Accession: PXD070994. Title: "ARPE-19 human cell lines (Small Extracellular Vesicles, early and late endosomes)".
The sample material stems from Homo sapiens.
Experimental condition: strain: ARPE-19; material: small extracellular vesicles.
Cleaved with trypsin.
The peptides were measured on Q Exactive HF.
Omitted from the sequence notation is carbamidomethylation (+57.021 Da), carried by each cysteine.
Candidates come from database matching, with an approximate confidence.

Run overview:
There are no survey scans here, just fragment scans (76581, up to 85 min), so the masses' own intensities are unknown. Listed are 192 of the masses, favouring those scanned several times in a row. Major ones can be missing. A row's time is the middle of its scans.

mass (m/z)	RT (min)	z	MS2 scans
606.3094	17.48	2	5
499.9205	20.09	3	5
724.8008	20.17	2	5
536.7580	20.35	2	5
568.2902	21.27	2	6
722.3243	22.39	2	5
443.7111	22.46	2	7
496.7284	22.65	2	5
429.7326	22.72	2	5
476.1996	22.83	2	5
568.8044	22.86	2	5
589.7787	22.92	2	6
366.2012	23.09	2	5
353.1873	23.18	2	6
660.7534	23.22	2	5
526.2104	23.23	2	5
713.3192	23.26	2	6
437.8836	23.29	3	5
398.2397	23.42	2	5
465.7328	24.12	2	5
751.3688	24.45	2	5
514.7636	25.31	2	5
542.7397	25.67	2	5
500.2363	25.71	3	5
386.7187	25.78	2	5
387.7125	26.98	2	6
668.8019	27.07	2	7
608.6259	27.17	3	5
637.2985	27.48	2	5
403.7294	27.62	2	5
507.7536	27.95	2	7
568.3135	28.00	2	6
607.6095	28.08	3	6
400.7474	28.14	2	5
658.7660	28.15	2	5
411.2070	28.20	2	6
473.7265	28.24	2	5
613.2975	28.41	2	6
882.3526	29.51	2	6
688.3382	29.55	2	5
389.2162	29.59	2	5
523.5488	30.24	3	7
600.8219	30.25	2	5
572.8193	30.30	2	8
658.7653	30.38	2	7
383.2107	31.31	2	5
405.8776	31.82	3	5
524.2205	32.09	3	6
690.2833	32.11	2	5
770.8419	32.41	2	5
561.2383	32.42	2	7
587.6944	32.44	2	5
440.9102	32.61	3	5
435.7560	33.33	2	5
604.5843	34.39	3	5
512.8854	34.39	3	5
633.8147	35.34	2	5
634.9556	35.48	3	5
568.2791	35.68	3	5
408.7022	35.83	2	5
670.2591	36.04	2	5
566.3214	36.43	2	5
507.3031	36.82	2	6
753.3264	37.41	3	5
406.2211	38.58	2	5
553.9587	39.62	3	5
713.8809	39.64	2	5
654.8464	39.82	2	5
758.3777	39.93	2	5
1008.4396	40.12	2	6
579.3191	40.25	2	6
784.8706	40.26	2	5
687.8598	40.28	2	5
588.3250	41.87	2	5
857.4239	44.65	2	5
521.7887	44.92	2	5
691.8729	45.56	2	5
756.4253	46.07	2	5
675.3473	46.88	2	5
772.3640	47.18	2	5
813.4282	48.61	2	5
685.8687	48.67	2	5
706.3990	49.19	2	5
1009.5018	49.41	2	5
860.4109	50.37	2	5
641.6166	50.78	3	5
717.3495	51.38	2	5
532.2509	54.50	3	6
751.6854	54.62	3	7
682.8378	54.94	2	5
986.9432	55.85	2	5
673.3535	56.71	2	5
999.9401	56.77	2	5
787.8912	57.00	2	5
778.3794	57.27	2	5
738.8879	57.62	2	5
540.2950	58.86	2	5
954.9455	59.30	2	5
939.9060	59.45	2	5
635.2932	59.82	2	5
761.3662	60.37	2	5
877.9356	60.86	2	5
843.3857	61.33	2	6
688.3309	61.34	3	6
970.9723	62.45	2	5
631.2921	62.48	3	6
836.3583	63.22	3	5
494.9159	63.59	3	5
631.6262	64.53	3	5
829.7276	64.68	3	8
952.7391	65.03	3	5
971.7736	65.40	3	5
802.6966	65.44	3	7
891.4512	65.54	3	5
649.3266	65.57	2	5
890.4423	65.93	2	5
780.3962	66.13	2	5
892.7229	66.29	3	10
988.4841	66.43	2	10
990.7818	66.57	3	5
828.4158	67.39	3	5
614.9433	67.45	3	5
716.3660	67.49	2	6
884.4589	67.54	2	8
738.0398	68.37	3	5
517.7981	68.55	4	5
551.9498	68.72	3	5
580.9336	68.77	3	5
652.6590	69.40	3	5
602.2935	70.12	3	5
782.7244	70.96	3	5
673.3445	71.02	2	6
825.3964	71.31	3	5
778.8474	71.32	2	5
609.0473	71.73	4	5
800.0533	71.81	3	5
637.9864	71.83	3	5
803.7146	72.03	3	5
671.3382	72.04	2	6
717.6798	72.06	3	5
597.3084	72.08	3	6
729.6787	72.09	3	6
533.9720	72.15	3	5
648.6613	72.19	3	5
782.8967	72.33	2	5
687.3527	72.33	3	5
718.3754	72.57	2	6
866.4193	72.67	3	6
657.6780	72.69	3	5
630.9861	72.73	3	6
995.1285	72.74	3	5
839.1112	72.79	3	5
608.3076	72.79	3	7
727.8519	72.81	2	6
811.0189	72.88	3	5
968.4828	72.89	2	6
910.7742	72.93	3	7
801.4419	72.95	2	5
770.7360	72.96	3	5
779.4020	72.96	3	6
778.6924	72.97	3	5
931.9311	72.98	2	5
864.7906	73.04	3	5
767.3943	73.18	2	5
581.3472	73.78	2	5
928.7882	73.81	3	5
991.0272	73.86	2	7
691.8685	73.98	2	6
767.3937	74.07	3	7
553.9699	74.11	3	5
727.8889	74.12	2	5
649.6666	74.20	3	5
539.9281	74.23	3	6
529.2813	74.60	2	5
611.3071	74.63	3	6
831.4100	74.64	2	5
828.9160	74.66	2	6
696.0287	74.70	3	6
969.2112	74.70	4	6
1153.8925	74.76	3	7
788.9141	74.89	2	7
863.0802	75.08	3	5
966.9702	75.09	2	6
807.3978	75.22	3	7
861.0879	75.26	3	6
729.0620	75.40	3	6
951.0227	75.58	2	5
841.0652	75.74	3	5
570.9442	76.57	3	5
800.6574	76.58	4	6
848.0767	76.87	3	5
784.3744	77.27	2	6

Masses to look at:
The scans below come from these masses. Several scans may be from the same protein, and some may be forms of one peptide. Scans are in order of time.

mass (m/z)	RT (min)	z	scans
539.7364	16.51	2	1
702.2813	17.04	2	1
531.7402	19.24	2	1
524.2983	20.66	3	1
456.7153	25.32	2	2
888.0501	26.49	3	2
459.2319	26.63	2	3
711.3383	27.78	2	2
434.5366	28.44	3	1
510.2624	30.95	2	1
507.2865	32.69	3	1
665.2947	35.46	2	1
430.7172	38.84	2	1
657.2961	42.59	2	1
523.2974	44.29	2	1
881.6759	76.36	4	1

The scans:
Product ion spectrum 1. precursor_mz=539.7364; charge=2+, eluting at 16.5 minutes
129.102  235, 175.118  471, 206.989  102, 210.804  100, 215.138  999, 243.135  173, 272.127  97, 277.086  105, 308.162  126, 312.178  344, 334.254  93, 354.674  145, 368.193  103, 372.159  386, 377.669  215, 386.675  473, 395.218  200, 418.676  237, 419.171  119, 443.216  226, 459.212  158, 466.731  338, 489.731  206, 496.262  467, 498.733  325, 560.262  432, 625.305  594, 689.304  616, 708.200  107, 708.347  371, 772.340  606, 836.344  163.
Ranking:
#1 ELM[Oxidation]ETM[Oxidation]HR - 99%
From: Vacuolar protein sorting-associated protein 28 homolog (VPS28, Q9UK41)
Ion assignments:
mz,ion
175.12,y_1
312.18,y_2
459.21,y_3
560.26,y_4
689.30,y_5
836.34,y_6
418.68,y_6 2+
243.14,b_2
395.22,y_3-CH4SO
496.26,y_4-CH4SO
625.31,y_5-CH4SO
772.34,y_6-CH4SO
386.68,y_6-CH4SO 2+
372.16,b_3-H2O
215.14,a_2
277.09,internal M[Oxidation]E

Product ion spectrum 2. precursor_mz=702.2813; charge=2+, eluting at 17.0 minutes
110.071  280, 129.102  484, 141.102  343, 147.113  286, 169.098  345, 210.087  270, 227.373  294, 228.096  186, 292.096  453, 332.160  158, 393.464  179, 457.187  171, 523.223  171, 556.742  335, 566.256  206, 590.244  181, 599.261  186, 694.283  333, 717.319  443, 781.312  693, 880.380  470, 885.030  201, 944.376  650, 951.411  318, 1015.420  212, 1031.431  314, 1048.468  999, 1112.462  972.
Ranking:
#1 GSM[Oxidation]PAYSGNNM[Oxidation]DK - 99%
From: Plasma membrane ascorbate-dependent reductase CYBRD1 (CYBRD1, Q53TN4)
Ion assignments:
mz,ion
147.11,y_1
523.22,y_4
694.28,y_6
781.31,y_7
944.38,y_8
1015.42,y_9
1112.46,y_10
556.74,y_10 2+
292.10,b_3
129.10,y_1-H2O
717.32,y_7-CH4SO
880.38,y_8-CH4SO
1048.47,y_10-CH4SO
228.10,b_3-CH4SO
141.10,internal PA-CO
169.10,internal PA
332.16,internal PAY

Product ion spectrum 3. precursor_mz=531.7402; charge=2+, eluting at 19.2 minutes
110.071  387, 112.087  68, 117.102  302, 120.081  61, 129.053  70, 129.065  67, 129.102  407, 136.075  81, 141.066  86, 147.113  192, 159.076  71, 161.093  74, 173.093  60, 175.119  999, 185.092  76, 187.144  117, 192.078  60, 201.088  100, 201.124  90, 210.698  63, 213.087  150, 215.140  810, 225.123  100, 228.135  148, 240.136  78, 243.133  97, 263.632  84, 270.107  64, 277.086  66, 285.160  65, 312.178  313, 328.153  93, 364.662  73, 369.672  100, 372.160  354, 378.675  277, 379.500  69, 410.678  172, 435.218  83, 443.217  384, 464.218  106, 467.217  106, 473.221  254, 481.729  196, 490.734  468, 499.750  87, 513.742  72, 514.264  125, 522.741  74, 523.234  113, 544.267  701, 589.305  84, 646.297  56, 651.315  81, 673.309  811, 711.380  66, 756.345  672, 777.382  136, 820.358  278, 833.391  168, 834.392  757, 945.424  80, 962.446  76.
Compared with scan 1, this peptide measures about 15.99 Da lighter. Recurring here: scan 1's b_2, y_1 and y_2. Moved by the same mass, divided by the ion's charge: that scan's y_3 to 443.22, y_4 to 544.27, y_5 to 673.31, y_6 2+ to 410.68.
Ranking:
#1 ELM[Oxidation]ETMHR - 99%
From: Vacuolar protein sorting-associated protein 28 homolog (VPS28, Q9UK41)
Ion assignments:
mz,ion
175.12,y_1
312.18,y_2
443.22,y_3
544.27,y_4
673.31,y_5
410.68,y_6 2+
467.22,y_7 2+
243.13,b_2
263.63,y_4-H2O 2+
328.15,y_5-H2O 2+
756.35,y_6-CH4SO
378.68,y_6-CH4SO 2+
435.22,y_7-CH4SO 2+
225.12,b_2-H2O
372.16,b_3-H2O
215.14,a_2
522.74,prec-H2O 2+
523.23,prec-NH3 2+
277.09,internal M[Oxidation]E
110.07,imm. H
112.09,imm. R-NH3

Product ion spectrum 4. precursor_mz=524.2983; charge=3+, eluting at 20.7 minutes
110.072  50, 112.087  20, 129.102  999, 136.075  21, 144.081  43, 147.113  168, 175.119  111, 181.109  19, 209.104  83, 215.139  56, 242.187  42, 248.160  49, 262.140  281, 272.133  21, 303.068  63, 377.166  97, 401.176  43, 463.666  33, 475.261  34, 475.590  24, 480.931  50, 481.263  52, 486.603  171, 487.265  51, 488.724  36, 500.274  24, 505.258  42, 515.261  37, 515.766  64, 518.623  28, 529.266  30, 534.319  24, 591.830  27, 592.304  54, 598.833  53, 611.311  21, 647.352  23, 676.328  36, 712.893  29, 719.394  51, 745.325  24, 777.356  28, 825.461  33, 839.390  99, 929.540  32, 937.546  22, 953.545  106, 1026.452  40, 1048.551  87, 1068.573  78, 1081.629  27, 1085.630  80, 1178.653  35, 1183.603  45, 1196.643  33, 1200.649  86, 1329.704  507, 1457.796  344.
Ranking:
#1 IKEDRPITIKDDK - 99%
From: Vacuolar protein sorting-associated protein 28 homolog (VPS28, Q9UK41)
Ion assignments:
mz,ion
147.11,y_1
262.14,y_2
377.17,y_3
505.26,y_4
719.39,y_6
929.54,y_8
1085.63,y_9
1200.65,y_10
1329.70,y_11
1457.80,y_12
486.60,y_12 3+
242.19,b_2
953.55,b_8
712.89,b_12 2+
129.10,y_1-H2O
534.32,y_9-H2O 2+
591.83,y_10-H2O 2+
518.62,prec-NH3 3+
401.18,internal EDR
112.09,imm. R-NH3

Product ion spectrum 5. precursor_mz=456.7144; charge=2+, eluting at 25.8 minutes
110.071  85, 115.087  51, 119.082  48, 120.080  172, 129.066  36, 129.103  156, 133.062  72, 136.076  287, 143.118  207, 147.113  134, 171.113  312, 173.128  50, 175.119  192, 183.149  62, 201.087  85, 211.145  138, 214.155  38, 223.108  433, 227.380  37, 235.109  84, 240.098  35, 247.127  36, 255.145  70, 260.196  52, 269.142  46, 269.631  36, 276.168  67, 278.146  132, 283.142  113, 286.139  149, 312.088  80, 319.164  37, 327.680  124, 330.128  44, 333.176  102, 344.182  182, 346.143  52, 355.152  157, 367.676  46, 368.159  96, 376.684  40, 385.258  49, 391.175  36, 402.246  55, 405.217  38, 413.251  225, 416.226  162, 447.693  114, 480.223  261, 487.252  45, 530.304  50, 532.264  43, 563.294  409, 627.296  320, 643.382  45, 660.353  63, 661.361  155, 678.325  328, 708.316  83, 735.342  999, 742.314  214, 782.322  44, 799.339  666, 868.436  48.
Ranking:
#1 IGDFGM[Oxidation]TR - 99%
From: Insulin-like growth factor 1 receptor (IGF1R, P08069) (or a close relative)
Ion assignments:
mz,ion
175.12,y_1
276.17,y_2
480.22,y_4
627.30,y_5
742.31,y_6
799.34,y_7
171.11,b_2
286.14,b_3
416.23,y_4-CH4SO
563.29,y_5-CH4SO
735.34,y_7-CH4SO
143.12,a_2
120.08,imm. F

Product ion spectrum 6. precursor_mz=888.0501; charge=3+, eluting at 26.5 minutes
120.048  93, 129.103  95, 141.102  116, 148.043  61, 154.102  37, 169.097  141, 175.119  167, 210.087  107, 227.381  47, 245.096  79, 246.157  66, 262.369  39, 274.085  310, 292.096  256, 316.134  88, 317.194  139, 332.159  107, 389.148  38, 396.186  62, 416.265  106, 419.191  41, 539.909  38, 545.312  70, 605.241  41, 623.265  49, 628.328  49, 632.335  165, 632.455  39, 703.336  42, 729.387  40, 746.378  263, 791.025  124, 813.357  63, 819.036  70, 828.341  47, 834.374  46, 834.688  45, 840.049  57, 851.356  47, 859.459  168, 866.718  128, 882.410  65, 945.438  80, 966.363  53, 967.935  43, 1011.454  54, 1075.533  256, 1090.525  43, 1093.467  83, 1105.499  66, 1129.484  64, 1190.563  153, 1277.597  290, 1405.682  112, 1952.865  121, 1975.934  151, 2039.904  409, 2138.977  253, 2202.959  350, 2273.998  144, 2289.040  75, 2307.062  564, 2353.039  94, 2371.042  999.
Compared with scan 2, this peptide measures about 1258.58 Da heavier. Recurring here: that scan's b_3. Moved by the same mass: scan 2's y_1 to 1405.68 (y_13 here), y_6 to 1952.87 (y_18 here), y_7 to 2039.90 (y_19 here), y_8 to 2202.96 (y_20 here), y_9 to 2274.00 (y_21 here).
Ranking:
#1 GSM[Oxidation]PAYSGNNM[Oxidation]DKSDSELNSEVAAR - 99%
From: Plasma membrane ascorbate-dependent reductase CYBRD1 (CYBRD1, Q53TN4)
Ion assignments:
mz,ion
175.12,y_1
246.16,y_2
317.19,y_3
416.27,y_4
545.31,y_5
632.34,y_6
746.38,y_7
859.46,y_8
1075.53,y_10
1190.56,y_11
1277.60,y_12
1405.68,y_13
834.37,y_15 2+
1952.87,y_18
2039.90,y_19
2202.96,y_20
2274.00,y_21
2371.04,y_22
791.03,y_22 3+
292.10,b_3
389.15,b_4
882.41,y_16-H2O 2+
967.94,y_18-H2O 2+
1011.45,y_19-H2O 2+
1093.47,y_20-NH3 2+
2353.04,y_22-H2O
274.09,b_3-H2O
396.19,b_5-CH4SO
605.24,b_6-H2O
866.72,prec-CH4SO 3+
141.10,internal PA-CO
169.10,internal PA
245.10,internal M[Oxidation]P
316.13,internal M[Oxidation]PA
332.16,internal PAY
419.19,internal PAYS

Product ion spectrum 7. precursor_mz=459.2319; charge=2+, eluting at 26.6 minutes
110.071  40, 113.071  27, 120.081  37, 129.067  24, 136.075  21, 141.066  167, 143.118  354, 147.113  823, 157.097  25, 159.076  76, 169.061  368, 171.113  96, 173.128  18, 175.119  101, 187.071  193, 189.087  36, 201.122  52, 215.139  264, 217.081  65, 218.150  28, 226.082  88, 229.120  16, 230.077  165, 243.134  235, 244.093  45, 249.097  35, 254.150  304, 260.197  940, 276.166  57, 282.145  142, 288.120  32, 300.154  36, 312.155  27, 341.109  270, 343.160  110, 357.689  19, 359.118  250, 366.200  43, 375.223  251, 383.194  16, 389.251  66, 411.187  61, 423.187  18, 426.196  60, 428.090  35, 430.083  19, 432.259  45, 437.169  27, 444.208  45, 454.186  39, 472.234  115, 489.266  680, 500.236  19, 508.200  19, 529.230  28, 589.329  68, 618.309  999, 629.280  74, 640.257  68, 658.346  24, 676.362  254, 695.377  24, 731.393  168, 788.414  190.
Ranking:
#1 EGLENDLK - 99%
From: Programmed cell death 6-interacting protein (PDCD6IP, Q8WUM4)
Ion assignments:
mz,ion
147.11,y_1
260.20,y_2
375.22,y_3
489.27,y_4
618.31,y_5
731.39,y_6
366.20,y_6 2+
788.41,y_7
187.07,b_2
300.15,b_3
357.69,y_6-NH3 2+
169.06,b_2-H2O
282.15,b_3-H2O
411.19,b_4-H2O
640.26,b_6-H2O
159.08,a_2
143.12,internal GL-CO
171.11,internal GL
201.12,internal DL-CO
215.14,internal LE-CO
226.08,internal EN-H2O
229.12,internal DL
230.08,internal ND
243.13,internal LE
244.09,internal EN
341.11,internal END-H2O
343.16,internal NDL
359.12,internal END

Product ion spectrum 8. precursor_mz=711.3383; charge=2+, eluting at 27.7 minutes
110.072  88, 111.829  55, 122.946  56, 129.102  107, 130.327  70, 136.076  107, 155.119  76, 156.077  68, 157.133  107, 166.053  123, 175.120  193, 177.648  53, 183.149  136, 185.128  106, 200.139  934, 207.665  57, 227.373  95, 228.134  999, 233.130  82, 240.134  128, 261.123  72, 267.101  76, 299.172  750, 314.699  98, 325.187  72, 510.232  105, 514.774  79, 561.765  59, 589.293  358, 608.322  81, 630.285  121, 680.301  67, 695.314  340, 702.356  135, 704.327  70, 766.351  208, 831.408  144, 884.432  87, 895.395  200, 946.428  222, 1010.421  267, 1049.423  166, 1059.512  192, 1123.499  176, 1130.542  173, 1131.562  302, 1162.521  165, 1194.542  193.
Ranking:
#1 NLALDEAGQRSTM[Oxidation] - 99%
From: Plasma membrane ascorbate-dependent reductase CYBRD1 (CYBRD1, Q53TN4)
Ion assignments:
mz,ion
166.05,y_1
267.10,y_2
510.23,y_4
695.31,y_6
766.35,y_7
895.40,y_8
1010.42,y_9
1123.50,y_10
1194.54,y_11
228.13,b_2
299.17,b_3
702.36,y_7-CH4SO
946.43,y_9-CH4SO
1059.51,y_10-CH4SO
1130.54,y_11-CH4SO
200.14,a_2
157.13,internal LA-CO
185.13,internal LA

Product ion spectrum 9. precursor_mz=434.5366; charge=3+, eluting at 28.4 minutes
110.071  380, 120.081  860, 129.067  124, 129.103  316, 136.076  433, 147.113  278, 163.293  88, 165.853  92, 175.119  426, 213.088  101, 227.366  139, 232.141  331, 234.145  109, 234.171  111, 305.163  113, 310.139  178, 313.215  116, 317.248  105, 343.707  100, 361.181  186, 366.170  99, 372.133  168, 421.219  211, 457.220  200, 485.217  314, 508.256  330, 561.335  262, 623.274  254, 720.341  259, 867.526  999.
Ranking:
#1 M[Oxidation]SHLPPDFEGR - 99%
From: Vacuolar protein sorting-associated protein 28 homolog (VPS28, Q9UK41)
Ion assignments:
mz,ion
175.12,y_1
232.14,y_2
361.18,y_3
508.26,y_4
623.27,y_5
720.34,y_6
372.13,b_3
485.22,b_4
457.22,y_8-NH3 2+
421.22,b_4-CH4SO
213.09,internal PD
310.14,internal PPD
110.07,imm. H
120.08,imm. F

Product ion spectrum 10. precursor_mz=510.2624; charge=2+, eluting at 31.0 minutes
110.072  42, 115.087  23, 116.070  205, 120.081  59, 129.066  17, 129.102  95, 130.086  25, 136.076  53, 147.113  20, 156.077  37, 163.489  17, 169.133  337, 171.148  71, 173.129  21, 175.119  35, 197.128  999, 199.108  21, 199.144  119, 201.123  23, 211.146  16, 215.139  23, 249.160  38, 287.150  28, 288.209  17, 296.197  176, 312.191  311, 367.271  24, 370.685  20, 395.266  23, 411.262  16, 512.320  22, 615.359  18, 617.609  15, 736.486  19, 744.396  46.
Ranking: not identified

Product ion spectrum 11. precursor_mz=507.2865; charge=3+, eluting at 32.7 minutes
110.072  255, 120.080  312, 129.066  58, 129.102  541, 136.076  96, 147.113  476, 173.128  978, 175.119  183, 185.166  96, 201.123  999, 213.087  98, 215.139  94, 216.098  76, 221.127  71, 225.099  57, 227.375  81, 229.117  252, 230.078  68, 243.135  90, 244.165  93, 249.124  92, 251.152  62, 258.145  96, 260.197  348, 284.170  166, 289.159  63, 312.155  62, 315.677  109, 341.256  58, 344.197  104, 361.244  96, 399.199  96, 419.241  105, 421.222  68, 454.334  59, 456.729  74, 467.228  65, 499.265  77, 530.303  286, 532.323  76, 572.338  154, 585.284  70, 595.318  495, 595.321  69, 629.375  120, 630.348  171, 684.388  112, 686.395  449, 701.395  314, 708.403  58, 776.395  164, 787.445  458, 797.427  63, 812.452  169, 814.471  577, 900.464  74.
Ranking:
#1 KVIIDDQLPVDHK - 90%
From: Calpain-7 (CAPN7, Q9Y6W3)
Ion assignments:
mz,ion
147.11,y_1
284.17,y_2
399.20,y_3
595.32,y_5
708.40,y_6
341.26,b_3
454.33,b_4
684.39,b_6
812.45,b_7
129.10,y_1-H2O
289.16,y_5-H2O 2+
110.07,imm. H
Likely also present: DLTGVQNLR (2+), giving y_1 175.12, b_2 229.12, y_4 530.30, y_5 629.38, y_6 686.40, y_7 787.45

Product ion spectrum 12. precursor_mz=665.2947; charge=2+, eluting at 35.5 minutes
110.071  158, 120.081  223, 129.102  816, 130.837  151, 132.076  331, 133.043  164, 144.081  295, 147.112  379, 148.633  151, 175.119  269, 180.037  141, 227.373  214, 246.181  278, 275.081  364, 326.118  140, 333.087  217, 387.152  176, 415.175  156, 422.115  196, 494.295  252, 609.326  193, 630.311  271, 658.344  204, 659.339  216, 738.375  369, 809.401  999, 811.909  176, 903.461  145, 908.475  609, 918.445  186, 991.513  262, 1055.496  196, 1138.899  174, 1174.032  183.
Ranking:
#1 NCM[Oxidation]VAEDFTVK - 99%
From: Insulin-like growth factor 1 receptor (IGF1R, P08069)
Ion assignments:
mz,ion
147.11,y_1
246.18,y_2
494.30,y_4
609.33,y_5
738.38,y_6
809.40,y_7
908.48,y_8
1055.50,y_9
275.08,b_2
422.12,b_3
129.10,y_1-H2O
991.51,y_9-CH4SO
120.08,imm. F
133.04,imm. C(cam)

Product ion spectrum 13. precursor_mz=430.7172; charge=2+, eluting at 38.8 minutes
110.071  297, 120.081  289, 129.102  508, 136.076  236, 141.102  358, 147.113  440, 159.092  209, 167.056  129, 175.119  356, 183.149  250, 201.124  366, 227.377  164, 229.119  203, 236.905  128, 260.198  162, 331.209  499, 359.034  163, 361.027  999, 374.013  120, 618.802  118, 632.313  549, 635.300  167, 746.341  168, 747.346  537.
Ranking:
#1 LDWDGVR - 95%
From: Lysophosphatidylcholine acyltransferase 2 (LPCAT2, Q7L5N7)
Ion assignments:
mz,ion
175.12,y_1
331.21,y_3
632.31,y_5
747.35,y_6
229.12,b_2
201.12,a_2
159.09,imm. W

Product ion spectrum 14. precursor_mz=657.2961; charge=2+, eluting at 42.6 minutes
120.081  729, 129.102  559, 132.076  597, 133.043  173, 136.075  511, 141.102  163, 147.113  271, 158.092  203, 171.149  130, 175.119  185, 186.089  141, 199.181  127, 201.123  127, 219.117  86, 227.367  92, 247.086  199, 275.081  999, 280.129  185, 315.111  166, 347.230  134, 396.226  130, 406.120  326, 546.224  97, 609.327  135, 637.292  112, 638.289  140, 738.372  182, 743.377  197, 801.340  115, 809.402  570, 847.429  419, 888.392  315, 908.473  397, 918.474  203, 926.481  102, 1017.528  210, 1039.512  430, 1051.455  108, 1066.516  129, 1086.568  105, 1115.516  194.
Compared with scan 12, the neutral mass is about 16.00 Da lighter. The peaks in common include scan 12's b_2, y_1, y_5, y_6, y_7 and y_8. Shifted by that mass: that scan's b_3 to 406.12, y_9 to 1039.51.
Ranking:
#1 NCMVAEDFTVK - 99%
From: Insulin-like growth factor 1 receptor (IGF1R, P08069)
Ion assignments:
mz,ion
147.11,y_1
347.23,y_3
609.33,y_5
738.37,y_6
809.40,y_7
908.47,y_8
1039.51,y_9
275.08,b_2
406.12,b_3
129.10,y_1-H2O
247.09,a_2
201.12,internal TV
120.08,imm. F
133.04,imm. C(cam)

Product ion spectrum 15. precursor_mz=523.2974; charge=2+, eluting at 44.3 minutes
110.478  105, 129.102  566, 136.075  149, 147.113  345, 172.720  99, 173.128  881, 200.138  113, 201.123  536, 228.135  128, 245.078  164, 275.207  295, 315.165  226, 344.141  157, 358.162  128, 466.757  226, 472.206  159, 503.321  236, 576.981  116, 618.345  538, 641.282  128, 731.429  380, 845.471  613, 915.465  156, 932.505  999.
Ranking:
#1 LSNLDEVKK - 99%
From: Programmed cell death 6-interacting protein (PDCD6IP, Q8WUM4)
Ion assignments:
mz,ion
147.11,y_1
275.21,y_2
503.32,y_4
618.35,y_5
731.43,y_6
845.47,y_7
932.51,y_8
466.76,y_8 2+
201.12,b_2
315.17,b_3
129.10,y_1-H2O
173.13,a_2
200.14,internal NL-CO
228.14,internal NL
245.08,internal DE
358.16,internal LDE
472.21,internal NLDE

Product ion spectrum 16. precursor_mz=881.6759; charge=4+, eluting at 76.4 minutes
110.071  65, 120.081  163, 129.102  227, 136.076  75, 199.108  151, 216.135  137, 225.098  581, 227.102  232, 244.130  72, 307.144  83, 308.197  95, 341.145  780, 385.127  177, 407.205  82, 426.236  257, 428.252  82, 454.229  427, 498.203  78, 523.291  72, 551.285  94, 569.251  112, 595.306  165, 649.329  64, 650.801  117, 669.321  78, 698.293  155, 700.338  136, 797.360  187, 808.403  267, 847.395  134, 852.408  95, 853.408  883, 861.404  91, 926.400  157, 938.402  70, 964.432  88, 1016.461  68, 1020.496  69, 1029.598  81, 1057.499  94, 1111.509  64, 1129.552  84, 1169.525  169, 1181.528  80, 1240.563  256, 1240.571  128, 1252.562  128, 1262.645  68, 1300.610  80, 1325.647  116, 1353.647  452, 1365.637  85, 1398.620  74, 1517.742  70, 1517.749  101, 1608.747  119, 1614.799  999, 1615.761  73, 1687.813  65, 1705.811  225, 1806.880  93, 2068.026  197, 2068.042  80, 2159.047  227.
Ranking: no reliable match

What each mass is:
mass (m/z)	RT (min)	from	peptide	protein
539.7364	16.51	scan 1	ELM[Oxidation]ETM[Oxidation]HR	VPS28
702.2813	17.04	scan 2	GSM[Oxidation]PAYSGNNM[Oxidation]DK	CYBRD1
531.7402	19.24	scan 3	ELM[Oxidation]ETMHR	VPS28
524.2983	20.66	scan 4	IKEDRPITIKDDK	VPS28
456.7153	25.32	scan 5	IGDFGM[Oxidation]TR	IGF1R (or a close relative)
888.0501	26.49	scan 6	GSM[Oxidation]PAYSGNNM[Oxidation]DKSDSELNSEVAAR	CYBRD1
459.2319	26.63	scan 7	EGLENDLK	PDCD6IP
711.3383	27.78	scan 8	NLALDEAGQRSTM[Oxidation]	CYBRD1
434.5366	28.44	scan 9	M[Oxidation]SHLPPDFEGR	VPS28
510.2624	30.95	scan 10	no label	-
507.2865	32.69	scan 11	KVIIDDQLPVDHK	CAPN7
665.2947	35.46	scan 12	NCM[Oxidation]VAEDFTVK	IGF1R
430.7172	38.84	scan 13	LDWDGVR	LPCAT2
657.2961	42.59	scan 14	NCMVAEDFTVK	IGF1R
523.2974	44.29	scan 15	LSNLDEVKK	PDCD6IP
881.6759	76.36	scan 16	no label	-

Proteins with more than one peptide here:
- Scans 1, 3, 4 and 9: 3 peptides of Vacuolar protein sorting-associated protein 28 homolog (VPS28, Q9UK41). These scans cover residues 110-122 and 159-177 of its 221 residues.
- Scans 2, 6 and 8: 3 peptides of Plasma membrane ascorbate-dependent reductase CYBRD1 (CYBRD1, Q53TN4). These scans cover residues 247-271 and 274-286 of its 286 residues.
- Scans 5, 12 and 14: 2 peptides of Insulin-like growth factor 1 receptor (IGF1R, P08069). These scans cover residues 1140-1158 of its 1367 residues. 1 of the peptides could also come from a close relative.
- Scans 7 and 15: 2 peptides of Programmed cell death 6-interacting protein (PDCD6IP, Q8WUM4). These scans cover residues 556-564 and 567-574 of its 868 residues.